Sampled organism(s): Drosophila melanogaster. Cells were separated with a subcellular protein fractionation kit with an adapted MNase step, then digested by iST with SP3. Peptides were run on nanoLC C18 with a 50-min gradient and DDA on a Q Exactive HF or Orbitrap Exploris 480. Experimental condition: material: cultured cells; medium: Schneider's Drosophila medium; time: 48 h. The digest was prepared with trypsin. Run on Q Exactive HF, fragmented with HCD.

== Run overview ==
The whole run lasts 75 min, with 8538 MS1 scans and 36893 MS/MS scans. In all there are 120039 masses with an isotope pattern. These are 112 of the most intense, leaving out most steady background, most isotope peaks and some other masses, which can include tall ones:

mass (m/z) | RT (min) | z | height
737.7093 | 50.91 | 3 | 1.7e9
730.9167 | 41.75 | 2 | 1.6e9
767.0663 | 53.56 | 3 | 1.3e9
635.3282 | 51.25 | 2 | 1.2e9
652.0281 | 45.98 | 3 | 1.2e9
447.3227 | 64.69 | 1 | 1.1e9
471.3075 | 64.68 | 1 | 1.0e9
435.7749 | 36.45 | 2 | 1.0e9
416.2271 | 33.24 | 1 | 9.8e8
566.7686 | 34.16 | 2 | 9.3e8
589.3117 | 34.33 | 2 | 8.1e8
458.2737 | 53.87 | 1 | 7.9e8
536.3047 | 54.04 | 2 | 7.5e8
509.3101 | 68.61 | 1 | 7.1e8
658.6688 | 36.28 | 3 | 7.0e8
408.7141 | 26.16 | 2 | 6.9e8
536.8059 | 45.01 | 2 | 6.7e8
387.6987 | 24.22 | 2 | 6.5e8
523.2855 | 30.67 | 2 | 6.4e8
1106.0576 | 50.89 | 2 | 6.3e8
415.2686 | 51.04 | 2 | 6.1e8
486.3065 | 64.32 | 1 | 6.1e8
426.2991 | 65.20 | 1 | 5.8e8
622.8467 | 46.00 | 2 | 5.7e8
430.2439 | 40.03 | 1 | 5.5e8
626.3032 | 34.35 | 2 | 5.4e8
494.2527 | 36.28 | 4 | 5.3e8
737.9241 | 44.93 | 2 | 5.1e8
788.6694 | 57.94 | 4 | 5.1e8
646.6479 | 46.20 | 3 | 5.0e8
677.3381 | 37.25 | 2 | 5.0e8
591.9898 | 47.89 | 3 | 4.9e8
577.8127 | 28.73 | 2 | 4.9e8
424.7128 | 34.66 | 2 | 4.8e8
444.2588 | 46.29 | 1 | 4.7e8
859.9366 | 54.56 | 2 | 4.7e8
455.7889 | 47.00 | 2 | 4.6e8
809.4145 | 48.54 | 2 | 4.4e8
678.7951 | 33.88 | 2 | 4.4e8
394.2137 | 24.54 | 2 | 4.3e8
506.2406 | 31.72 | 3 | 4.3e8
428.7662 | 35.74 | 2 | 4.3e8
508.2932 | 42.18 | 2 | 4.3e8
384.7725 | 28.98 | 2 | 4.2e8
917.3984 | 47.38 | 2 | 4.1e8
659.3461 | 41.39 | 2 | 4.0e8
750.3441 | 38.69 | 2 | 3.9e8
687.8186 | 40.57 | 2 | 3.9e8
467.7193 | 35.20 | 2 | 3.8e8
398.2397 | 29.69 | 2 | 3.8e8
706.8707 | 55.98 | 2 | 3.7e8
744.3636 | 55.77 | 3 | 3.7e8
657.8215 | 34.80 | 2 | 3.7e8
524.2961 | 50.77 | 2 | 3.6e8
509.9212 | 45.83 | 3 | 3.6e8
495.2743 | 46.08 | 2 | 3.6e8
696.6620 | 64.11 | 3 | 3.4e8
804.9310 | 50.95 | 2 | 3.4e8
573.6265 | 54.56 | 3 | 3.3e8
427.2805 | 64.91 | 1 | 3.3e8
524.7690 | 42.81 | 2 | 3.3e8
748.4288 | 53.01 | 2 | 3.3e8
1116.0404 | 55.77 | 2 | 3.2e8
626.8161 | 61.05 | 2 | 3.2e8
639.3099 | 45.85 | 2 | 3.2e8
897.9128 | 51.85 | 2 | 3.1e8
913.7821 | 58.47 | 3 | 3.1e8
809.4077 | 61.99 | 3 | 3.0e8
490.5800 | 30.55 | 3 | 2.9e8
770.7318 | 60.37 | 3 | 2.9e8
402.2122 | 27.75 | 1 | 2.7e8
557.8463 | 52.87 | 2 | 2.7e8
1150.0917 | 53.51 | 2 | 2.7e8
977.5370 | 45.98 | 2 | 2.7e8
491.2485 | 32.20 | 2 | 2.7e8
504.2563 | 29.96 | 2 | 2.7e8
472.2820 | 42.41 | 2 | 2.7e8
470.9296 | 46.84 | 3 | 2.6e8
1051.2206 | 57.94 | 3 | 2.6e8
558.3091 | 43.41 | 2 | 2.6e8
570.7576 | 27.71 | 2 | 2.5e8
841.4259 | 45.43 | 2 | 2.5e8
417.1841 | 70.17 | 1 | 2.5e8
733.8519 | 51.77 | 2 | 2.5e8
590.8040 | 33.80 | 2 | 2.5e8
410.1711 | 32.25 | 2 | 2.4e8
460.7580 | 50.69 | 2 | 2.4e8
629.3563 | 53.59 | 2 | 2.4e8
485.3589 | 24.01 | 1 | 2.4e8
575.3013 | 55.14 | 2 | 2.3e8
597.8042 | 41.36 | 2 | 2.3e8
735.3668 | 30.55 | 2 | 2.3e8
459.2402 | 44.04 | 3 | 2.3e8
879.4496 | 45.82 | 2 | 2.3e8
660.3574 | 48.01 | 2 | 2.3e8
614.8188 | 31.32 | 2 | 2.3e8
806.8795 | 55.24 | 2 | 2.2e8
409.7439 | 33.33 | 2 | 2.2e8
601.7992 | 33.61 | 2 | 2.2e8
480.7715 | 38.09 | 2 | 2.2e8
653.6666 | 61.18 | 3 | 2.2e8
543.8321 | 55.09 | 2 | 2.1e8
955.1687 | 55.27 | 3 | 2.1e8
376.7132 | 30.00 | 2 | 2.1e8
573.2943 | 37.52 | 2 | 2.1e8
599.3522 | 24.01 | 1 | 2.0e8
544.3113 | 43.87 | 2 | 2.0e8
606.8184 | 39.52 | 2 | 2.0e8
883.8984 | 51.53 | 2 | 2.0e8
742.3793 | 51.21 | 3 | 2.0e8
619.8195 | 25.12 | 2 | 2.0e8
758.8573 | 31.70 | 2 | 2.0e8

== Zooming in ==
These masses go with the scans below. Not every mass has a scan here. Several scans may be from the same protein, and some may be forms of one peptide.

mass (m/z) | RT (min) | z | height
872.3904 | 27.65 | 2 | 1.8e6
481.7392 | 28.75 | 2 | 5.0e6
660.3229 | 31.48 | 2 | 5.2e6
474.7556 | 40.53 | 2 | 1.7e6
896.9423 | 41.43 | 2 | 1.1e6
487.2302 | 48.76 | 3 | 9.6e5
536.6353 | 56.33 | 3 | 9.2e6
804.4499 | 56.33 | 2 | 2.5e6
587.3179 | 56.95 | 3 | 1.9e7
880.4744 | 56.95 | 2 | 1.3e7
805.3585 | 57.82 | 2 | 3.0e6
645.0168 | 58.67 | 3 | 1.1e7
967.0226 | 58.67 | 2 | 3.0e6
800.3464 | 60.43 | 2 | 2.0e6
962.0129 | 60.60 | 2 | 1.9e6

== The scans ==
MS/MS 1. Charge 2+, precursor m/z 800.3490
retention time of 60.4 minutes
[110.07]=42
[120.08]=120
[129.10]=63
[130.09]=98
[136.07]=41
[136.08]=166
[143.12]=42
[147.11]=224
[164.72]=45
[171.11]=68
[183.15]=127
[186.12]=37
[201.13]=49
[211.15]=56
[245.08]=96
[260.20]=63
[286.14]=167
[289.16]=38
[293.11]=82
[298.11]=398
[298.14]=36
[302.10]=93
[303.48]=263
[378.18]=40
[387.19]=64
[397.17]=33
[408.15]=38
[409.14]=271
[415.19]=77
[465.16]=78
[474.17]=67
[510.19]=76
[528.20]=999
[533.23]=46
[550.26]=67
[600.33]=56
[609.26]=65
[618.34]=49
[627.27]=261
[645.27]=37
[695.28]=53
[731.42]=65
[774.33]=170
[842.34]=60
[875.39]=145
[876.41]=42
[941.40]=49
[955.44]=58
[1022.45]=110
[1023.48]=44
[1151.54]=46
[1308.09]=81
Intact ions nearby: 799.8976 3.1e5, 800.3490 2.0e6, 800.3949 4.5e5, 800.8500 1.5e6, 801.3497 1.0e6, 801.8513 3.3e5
Assigned peaks: 147.11: y1, 298.11: y2, 528.20: y4, 627.27: y5, 774.33: y6, 875.39: y7, 1022.45: y8, 171.11: b2, 286.14: b3, 415.19: b4, 129.10: y1-H2O, 130.09: y1-NH3, 409.14: y3-H2O, 510.19: y4-H2O, 609.26: y5-H2O, 397.17: b4-H2O, 955.44: b8-H2O, 143.12: a2, 387.19: a4, 245.08: internal-DE, 293.11: internal-EY, 302.10: internal-GDE, 465.16: internal-GDEY, 120.08: imm(F), 136.08: imm(Y)
Leading candidate: IGDEYFTFVTEC[+47.9847]K [40%]
Protein: T-complex protein 1 subunit gamma (CCT3, P48605), if the peptide is right

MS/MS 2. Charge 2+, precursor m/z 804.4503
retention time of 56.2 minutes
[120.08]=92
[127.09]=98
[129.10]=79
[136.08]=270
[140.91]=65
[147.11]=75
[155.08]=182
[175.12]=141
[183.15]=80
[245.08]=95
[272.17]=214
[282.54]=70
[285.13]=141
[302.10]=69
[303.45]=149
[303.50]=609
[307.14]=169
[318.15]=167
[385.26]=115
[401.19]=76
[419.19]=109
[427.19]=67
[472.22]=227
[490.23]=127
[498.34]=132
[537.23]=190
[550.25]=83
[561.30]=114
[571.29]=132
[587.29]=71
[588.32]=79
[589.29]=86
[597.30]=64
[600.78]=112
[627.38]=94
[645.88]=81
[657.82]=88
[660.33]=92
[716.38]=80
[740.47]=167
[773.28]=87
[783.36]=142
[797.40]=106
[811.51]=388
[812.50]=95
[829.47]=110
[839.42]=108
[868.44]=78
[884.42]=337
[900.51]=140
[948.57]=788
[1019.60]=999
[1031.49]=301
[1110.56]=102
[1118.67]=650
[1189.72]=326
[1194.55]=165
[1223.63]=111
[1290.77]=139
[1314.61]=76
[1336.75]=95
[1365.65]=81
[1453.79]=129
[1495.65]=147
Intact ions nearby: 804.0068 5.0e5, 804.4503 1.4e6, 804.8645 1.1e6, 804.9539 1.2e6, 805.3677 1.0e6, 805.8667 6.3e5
Assigned peaks: 175.12: y1, 272.17: y2, 385.26: y3, 498.34: y4, 627.38: y5, 740.47: y6, 811.51: y7, 948.57: y8, 1019.60: y9, 1118.67: y10, 1189.72: y11, 1290.77: y12, 645.88: y12++, 1453.79: y13, 155.08: b2, 318.15: b3, 419.19: b4, 490.23: b5, 589.29: b6, 660.33: b7, 797.40: b8, 868.44: b9, 1110.56: b11, 1223.63: b12, 1336.75: b13, 401.19: b4-H2O, 472.22: b5-H2O, 571.29: b6-H2O, 127.09: a2, 136.08: imm(Y)
Leading candidate: GPYTAVAHALEIIPR [99%]
Protein: T-complex protein 1 subunit gamma (CCT3, P48605)

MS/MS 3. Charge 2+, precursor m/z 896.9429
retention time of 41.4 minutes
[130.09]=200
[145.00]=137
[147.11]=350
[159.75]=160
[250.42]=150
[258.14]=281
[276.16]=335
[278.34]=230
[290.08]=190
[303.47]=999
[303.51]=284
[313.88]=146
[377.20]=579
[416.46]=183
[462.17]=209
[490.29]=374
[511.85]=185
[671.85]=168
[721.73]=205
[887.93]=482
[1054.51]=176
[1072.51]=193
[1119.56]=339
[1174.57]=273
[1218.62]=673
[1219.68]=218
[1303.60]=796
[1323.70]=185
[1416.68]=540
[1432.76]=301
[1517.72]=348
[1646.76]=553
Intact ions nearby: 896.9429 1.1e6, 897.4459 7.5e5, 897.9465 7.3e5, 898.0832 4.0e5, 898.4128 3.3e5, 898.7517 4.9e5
Assigned peaks: 147.11: y1, 276.16: y2, 377.20: y3, 490.29: y4, 1119.56: y9, 1218.62: y10, 1432.76: y12, 290.08: b3, 462.17: b5, 1174.57: b11, 1303.60: b12, 1416.68: b13, 1517.72: b14, 1646.76: b15, 130.09: y1-NH3, 258.14: y2-H2O, 887.93: precursor-H2O++
Leading candidate: AC[+58.0055]GATIVNRTEELTEK [90%]
Protein: T-complex protein 1 subunit gamma (CCT3, P48605)

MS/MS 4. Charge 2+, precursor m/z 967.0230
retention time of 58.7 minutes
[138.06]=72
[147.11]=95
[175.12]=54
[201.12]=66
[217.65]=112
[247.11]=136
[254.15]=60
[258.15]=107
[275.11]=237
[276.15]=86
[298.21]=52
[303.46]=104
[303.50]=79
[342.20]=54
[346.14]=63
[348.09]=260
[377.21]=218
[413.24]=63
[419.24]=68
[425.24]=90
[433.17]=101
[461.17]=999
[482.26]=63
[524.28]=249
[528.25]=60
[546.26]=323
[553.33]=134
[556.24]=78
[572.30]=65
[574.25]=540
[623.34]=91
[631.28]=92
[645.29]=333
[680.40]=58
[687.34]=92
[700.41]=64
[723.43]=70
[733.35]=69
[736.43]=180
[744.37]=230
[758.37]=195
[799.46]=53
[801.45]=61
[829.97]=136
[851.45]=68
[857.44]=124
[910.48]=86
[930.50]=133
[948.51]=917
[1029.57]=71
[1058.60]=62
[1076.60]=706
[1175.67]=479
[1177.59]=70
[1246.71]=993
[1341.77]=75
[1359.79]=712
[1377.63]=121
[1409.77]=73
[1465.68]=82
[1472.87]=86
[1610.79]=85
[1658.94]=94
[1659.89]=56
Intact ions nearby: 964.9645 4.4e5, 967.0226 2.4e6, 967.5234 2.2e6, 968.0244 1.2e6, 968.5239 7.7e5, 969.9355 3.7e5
Assigned peaks: 147.11: y1, 276.15: y2, 377.21: y3, 524.28: y4, 623.34: y5, 736.43: y6, 851.45: y7, 948.51: y8, 1076.60: y9, 1175.67: y10, 1246.71: y11, 1359.79: y12, 680.40: y12++, 1472.87: y13, 1658.94: y15, 829.97: y15++, 910.48: y16++, 275.11: b2, 346.14: b3, 461.17: b4, 574.25: b5, 687.34: b6, 758.37: b7, 857.44: b8, 1409.77: b13, 258.15: y2-H2O, 930.50: y8-H2O, 1058.60: y9-H2O, 1341.77: y12-H2O, 556.24: b5-H2O, 247.11: a2, 433.17: a4, 546.26: a5, 298.21: internal-IIA, 342.20: internal-DII, 348.09: internal-C[+58.0055]AD, 413.24: internal-ADII, 425.24: internal-PDLV, 572.30: internal-PDLVF
Leading candidate: IC[+58.0055]ADIIAVKPDLVFTEK [90%]
Protein: T-complex protein 1 subunit gamma (CCT3, P48605)

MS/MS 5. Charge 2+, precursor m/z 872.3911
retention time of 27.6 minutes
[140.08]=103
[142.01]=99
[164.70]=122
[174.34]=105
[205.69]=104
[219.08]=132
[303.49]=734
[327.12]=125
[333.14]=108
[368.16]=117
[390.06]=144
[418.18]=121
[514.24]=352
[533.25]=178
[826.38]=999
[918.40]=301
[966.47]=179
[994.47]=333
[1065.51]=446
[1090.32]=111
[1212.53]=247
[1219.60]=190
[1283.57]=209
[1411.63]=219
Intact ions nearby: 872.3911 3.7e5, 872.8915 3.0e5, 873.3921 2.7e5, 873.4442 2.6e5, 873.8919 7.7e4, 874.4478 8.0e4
Assigned peaks: 333.14: y3, 918.40: y9, 514.24: b5, 826.38: b8, 994.47: b10, 1065.51: b11, 533.25: b11++, 1212.53: b12, 1283.57: b13, 1411.63: b14, 966.47: a10
Leading candidate: RGGNEPTNPAAM[+15.9949]AQGQE [90%]
Protein: T-complex protein 1 subunit gamma (CCT3, P48605)

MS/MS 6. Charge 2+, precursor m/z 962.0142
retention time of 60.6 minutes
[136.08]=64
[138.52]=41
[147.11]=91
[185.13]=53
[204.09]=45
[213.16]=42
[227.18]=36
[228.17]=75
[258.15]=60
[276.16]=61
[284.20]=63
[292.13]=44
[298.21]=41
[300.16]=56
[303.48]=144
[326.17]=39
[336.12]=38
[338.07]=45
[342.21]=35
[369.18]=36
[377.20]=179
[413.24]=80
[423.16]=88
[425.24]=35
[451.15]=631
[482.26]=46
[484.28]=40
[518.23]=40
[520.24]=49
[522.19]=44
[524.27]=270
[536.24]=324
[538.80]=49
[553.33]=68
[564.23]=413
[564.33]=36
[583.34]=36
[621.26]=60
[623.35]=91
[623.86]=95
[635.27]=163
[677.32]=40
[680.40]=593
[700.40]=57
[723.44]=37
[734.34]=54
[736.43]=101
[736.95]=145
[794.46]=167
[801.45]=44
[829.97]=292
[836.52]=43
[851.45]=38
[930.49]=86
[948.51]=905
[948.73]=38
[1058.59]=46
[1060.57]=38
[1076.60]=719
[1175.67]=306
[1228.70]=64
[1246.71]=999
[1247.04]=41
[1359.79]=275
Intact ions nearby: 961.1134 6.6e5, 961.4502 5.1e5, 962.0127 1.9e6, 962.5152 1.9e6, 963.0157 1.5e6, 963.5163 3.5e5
Assigned peaks: 147.11: y1, 276.16: y2, 377.20: y3, 524.27: y4, 623.35: y5, 736.43: y6, 851.45: y7, 948.51: y8, 1076.60: y9, 538.80: y9++, 1175.67: y10, 1246.71: y11, 623.86: y11++, 1359.79: y12, 680.40: y12++, 736.95: y13++, 794.46: y14++, 829.97: y15++, 336.12: b3, 451.15: b4, 564.23: b5, 677.32: b6, 258.15: y2-H2O, 930.49: y8-H2O, 1058.59: y9-H2O, 1228.70: y11-H2O, 423.16: a4, 536.24: a5, 185.13: internal-IA, 213.16: internal-LV, 227.18: internal-II, 228.17: internal-VK, 284.20: internal-IAV, 298.21: internal-IIA, 300.16: internal-ADI, 326.17: internal-PDL, 338.07: internal-C[+47.9847]AD, 342.21: internal-DII, 413.24: internal-ADII, 425.24: internal-PDLV
Leading candidate: IC[+47.9847]ADIIAVKPDLVFTEK [40%]
Protein: T-complex protein 1 subunit gamma (CCT3, P48605), if the peptide is right

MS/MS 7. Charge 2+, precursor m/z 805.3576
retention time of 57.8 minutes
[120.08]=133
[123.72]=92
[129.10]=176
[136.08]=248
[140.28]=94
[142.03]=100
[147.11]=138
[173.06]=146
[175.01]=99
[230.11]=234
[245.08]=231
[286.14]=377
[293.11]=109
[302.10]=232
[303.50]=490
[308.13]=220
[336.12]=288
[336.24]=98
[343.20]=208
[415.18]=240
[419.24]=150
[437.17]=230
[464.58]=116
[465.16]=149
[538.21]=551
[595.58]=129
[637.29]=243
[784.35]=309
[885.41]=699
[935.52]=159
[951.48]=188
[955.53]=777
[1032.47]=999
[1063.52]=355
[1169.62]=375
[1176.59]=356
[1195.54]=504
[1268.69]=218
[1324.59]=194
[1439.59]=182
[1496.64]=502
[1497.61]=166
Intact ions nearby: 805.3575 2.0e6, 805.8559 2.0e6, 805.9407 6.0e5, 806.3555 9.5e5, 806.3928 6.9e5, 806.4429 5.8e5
Assigned peaks: 147.11: y1, 308.13: y2, 437.17: y3, 538.21: y4, 637.29: y5, 784.35: y6, 885.41: y7, 1032.47: y8, 1195.54: y9, 1324.59: y10, 1439.59: y11, 1496.64: y12, 286.14: b3, 415.18: b4, 129.10: y1-H2O, 173.06: internal-GD, 245.08: internal-DE, 293.11: internal-EY, 302.10: internal-GDE, 465.16: internal-GDEY, 120.08: imm(F), 136.08: imm(Y)
Leading candidate: IGDEYFTFVTEC[+58.0055]K [90%]
Protein: T-complex protein 1 subunit gamma (CCT3, P48605)
Probably mixed in: TGAIVDVPVGDELLGR, 2+, precursor 805.94. Ions: 230.11: b3, 343.20: b4, 1169.62: y11, 1268.69: y12

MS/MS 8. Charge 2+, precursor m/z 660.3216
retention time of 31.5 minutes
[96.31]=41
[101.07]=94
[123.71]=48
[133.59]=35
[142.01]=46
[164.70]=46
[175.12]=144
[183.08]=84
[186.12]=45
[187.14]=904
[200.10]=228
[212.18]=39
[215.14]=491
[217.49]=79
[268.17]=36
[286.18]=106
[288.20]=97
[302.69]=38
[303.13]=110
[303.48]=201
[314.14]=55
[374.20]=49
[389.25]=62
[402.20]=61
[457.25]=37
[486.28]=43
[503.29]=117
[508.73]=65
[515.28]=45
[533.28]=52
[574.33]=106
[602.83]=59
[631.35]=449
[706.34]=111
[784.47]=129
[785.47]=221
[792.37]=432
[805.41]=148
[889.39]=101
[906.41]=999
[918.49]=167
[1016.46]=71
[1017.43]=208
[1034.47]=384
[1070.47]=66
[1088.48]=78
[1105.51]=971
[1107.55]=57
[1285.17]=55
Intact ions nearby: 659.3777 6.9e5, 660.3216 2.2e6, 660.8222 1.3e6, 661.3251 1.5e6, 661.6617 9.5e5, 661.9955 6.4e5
Assigned peaks: 175.12: y1, 288.20: y2, 389.25: y3, 503.29: y4, 574.33: y5, 631.35: y6, 792.37: y7, 906.41: y8, 1034.47: y9, 1105.51: y10, 215.14: b2, 286.18: b3, 889.39: y8-NH3, 1016.46: y9-H2O, 508.73: y9-H2O++, 1088.48: y10-NH3, 268.17: b3-H2O, 187.14: a2, 200.10: internal-AQ, 314.14: internal-AQN, 101.07: imm(Q)
Leading candidate: TLAQNC[+58.0055]GANTIR [90%]
Protein: T-complex protein 1 subunit gamma (CCT3, P48605)

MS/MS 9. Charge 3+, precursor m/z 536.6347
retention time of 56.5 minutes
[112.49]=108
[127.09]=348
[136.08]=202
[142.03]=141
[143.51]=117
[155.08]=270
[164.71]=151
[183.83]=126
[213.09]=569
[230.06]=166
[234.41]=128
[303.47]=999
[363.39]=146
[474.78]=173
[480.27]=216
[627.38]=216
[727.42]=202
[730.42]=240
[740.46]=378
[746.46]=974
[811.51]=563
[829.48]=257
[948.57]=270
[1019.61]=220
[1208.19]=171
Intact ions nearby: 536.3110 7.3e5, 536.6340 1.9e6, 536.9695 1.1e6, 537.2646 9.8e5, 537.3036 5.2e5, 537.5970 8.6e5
The same neutral mass as scan 2, in a different charge state and at about the same time. Recurring here: scan 2's b2, y5, y6, y7, y8 and y9.
Assigned peaks: 627.38: y5, 740.46: y6, 811.51: y7, 948.57: y8, 474.78: y8++, 1019.61: y9, 727.42: y13++, 155.08: b2, 127.09: a2, 136.08: imm(Y)
Leading candidate: GPYTAVAHALEIIPR [90%]
Protein: T-complex protein 1 subunit gamma (CCT3, P48605)

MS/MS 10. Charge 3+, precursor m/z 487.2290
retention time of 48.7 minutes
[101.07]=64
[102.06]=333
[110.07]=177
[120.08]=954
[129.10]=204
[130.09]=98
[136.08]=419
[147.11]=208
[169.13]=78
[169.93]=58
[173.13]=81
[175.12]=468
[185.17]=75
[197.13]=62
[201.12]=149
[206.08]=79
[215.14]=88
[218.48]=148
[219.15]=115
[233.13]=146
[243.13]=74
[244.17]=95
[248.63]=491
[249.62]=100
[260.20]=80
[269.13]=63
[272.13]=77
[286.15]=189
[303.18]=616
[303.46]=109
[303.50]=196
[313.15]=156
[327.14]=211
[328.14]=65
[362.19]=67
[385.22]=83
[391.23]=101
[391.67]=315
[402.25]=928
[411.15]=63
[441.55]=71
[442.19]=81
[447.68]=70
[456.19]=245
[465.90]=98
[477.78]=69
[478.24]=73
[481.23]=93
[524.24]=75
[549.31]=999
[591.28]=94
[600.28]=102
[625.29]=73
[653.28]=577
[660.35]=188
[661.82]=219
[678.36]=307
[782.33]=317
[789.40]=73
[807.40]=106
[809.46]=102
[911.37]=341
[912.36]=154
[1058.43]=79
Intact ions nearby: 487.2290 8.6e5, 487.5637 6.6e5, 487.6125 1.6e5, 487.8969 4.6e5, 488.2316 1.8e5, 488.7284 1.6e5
Assigned peaks: 175.12: y1, 303.18: y2, 402.25: y3, 549.31: y4, 678.36: y5, 807.40: y6, 653.28: b5, 1058.43: b8, 286.15: y2-NH3, 385.22: y3-NH3, 660.35: y5-H2O, 481.23: precursor-H2O+++, 101.07: imm(Q), 102.06: imm(E), 120.08: imm(F)
Leading candidate: MLQIEEEFVQR plus a potassium ion in place of a proton (+37.956 Da), site not determined [90%]
Protein: T-complex protein 1 subunit gamma (CCT3, P48605)

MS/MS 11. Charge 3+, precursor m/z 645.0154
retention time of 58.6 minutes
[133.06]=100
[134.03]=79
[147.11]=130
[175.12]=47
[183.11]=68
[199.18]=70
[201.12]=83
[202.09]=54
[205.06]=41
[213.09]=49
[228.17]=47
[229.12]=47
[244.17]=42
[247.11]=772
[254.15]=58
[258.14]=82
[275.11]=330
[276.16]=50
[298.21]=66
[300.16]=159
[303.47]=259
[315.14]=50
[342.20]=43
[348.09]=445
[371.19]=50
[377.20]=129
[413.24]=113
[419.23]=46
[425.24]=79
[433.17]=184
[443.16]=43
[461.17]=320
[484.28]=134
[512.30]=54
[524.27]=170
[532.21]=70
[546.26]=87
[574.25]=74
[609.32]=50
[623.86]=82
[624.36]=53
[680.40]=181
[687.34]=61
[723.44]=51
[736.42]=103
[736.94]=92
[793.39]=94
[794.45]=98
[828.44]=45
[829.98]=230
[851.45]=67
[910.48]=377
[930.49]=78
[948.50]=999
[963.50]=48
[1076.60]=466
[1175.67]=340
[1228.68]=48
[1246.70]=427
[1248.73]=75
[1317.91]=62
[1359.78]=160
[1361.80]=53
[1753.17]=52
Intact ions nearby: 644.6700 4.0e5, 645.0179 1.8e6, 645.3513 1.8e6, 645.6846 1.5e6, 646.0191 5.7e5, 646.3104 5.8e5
The same neutral mass as scan 4, at another charge and at about the same time. The peaks in common include scan 4's y8, y9, y10, y11, y12, y12++, y15++ and y16++.
Assigned peaks: 147.11: y1, 276.16: y2, 377.20: y3, 524.27: y4, 736.42: y6, 851.45: y7, 948.50: y8, 1076.60: y9, 1175.67: y10, 1246.70: y11, 623.86: y11++, 1359.78: y12, 680.40: y12++, 736.94: y13++, 794.45: y14++, 829.98: y15++, 910.48: y16++, 275.11: b2, 461.17: b4, 574.25: b5, 687.34: b6, 258.14: y2-H2O, 930.49: y8-H2O, 443.16: b4-H2O, 247.11: a2, 433.17: a4, 546.26: a5, 201.12: internal-DI-CO, 213.09: internal-PD, 228.17: internal-VK, 229.12: internal-DI, 298.21: internal-IIA, 300.16: internal-ADI, 348.09: internal-C[+58.0055]AD, 413.24: internal-ADII, 425.24: internal-PDLV
Leading candidate: IC[+58.0055]ADIIAVKPDLVFTEK [90%]
Protein: T-complex protein 1 subunit gamma (CCT3, P48605)

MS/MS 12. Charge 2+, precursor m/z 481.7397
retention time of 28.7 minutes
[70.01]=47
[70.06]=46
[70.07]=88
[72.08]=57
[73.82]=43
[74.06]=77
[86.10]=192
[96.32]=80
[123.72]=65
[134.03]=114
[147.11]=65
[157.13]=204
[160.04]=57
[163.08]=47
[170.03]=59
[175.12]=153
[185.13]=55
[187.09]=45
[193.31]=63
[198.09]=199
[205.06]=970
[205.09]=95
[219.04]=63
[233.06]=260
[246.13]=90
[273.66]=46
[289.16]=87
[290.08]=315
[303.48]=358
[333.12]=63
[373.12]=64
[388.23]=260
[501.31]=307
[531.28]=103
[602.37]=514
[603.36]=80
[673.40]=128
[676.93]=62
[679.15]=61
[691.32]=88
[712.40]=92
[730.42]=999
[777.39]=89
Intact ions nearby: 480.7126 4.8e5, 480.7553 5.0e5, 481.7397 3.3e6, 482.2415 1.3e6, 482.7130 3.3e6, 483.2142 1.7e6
Assigned peaks: 175.12: y1, 289.16: y2, 388.23: y3, 501.31: y4, 602.37: y5, 673.40: y6, 730.42: y7, 233.06: b2, 290.08: b3, 712.40: y7-H2O, 205.06: a2, 219.04: internal-C[+58.0055]G, 72.08: imm(V), 74.06: imm(T), 86.10: imm(L/I)
Leading candidate: AC[+58.0055]GATIVNR [90%]
Protein: T-complex protein 1 subunit gamma (CCT3, P48605)

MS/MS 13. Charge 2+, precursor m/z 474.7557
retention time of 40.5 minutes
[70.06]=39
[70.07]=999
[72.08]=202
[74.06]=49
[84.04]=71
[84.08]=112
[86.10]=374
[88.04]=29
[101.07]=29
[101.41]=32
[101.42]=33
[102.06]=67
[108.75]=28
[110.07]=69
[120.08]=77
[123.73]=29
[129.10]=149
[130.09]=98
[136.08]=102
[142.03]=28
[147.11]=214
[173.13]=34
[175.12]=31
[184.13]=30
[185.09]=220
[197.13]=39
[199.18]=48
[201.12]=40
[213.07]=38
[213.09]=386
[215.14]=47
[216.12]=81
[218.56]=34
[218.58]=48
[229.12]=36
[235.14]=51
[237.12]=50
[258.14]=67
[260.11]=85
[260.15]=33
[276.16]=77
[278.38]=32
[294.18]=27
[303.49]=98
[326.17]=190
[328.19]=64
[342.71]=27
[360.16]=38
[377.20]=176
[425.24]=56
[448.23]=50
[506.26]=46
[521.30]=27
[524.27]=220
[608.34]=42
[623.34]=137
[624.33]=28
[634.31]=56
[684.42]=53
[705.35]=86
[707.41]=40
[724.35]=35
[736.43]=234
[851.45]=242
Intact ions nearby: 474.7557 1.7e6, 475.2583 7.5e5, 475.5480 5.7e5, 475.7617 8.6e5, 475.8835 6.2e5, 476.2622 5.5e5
Relative to scan 11, this peptide measures about 984.53 Da lighter. Shared peaks include scan 11's y1, y2, y3, y4, y6 and y7.
Assigned peaks: 147.11: y1, 276.16: y2, 377.20: y3, 524.27: y4, 623.34: y5, 736.43: y6, 851.45: y7, 213.09: b2, 326.17: b3, 425.24: b4, 129.10: y1-H2O, 130.09: y1-NH3, 258.14: y2-H2O, 506.26: y4-H2O, 185.09: a2, 201.12: internal-DL-CO, 229.12: internal-DL, 328.19: internal-DLV, 70.07: imm(P), 72.08: imm(V), 74.06: imm(T), 84.04: imm(E-H2O), 84.08: imm(K-NH3), 86.10: imm(L/I), 88.04: imm(D), 102.06: imm(E), 120.08: imm(F)
Leading candidate: PDLVFTEK [99%]
Protein: T-complex protein 1 subunit gamma (CCT3, P48605)

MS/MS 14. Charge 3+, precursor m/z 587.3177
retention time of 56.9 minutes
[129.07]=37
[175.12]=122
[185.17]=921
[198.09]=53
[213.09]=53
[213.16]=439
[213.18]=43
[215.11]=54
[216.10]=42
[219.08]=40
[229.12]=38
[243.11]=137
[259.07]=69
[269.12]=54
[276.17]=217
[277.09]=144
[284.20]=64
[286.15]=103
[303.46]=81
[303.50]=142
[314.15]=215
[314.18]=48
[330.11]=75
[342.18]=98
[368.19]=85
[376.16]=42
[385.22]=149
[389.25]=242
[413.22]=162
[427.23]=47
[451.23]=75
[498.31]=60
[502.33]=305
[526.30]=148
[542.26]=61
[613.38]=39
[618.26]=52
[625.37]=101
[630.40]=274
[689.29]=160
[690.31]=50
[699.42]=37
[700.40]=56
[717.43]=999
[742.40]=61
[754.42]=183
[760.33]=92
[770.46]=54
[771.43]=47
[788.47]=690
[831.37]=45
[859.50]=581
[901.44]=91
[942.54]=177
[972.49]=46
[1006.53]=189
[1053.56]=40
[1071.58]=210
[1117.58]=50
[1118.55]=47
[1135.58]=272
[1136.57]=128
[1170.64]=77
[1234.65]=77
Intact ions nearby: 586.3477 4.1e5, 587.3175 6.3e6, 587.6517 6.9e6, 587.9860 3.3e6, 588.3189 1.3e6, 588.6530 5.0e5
Assigned peaks: 175.12: y1, 276.17: y2, 389.25: y3, 502.33: y4, 630.40: y5, 717.43: y6, 788.47: y7, 859.50: y8, 1006.53: y9, 1135.58: y10, 1234.65: y11, 213.16: b2, 284.20: b3, 526.30: b7, 625.37: b8, 754.42: b9, 901.44: b10, 972.49: b11, 699.42: y6-H2O, 700.40: y6-NH3, 770.46: y7-H2O, 771.43: y7-NH3, 942.54: y9-CH4SO, 1071.58: y10-CH4SO, 1117.58: y10-H2O, 1118.55: y10-NH3, 1170.64: y11-CH4SO, 185.17: a2, 129.07: internal-AG, 198.09: internal-SQ-H2O, 216.10: internal-SQ, 219.08: internal-M[+15.9949]A, 229.12: internal-VE, 243.11: internal-AGGG, 259.07: internal-EM[+15.9949]-H2O, 277.09: internal-EM[+15.9949], 376.16: internal-VEM[+15.9949]
Leading candidate: LVAGGGAVEM[+15.9949]AASQLLTR [99%]
Protein: T-complex protein 1 subunit gamma (CCT3, P48605)

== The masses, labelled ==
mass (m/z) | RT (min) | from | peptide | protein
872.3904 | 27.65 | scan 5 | RGGNEPTNPAAM[+15.9949]AQGQE | CCT3
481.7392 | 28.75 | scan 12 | AC[+58.0055]GATIVNR | CCT3
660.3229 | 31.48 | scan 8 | TLAQNC[+58.0055]GANTIR | CCT3
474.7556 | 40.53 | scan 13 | PDLVFTEK | CCT3
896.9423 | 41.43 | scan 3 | AC[+58.0055]GATIVNRTEELTEK | CCT3
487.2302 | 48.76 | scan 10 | MLQIEEEFVQR plus a potassium ion in place of a proton (+37.956 Da), site not determined | CCT3
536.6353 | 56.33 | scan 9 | GPYTAVAHALEIIPR | CCT3
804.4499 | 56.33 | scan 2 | GPYTAVAHALEIIPR | CCT3
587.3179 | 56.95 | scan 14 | LVAGGGAVEM[+15.9949]AASQLLTR | CCT3
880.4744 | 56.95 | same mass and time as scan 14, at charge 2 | LVAGGGAVEM[+15.9949]AASQLLTR | CCT3
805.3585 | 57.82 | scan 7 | IGDEYFTFVTEC[+58.0055]K | CCT3
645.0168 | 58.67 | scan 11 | IC[+58.0055]ADIIAVKPDLVFTEK | CCT3
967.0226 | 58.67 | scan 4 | IC[+58.0055]ADIIAVKPDLVFTEK | CCT3
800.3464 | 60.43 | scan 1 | IGDEYFTFVTEC[+47.9847]K (only a guess) | CCT3, if the peptide is right
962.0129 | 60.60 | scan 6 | IC[+47.9847]ADIIAVKPDLVFTEK (only a guess) | CCT3, if the peptide is right

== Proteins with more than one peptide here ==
- Scans 2, 3, 4, 5, 7, 8, 9, 10, 11, 12, 13 and 14: 10 peptides of T-complex protein 1 subunit gamma (CCT3, P48605). These scans cover residues 269-296, 328-343, 357-369, 409-426, 431-457 and 528-544 of its 544 residues. Scans 1 and 6 may belong here too.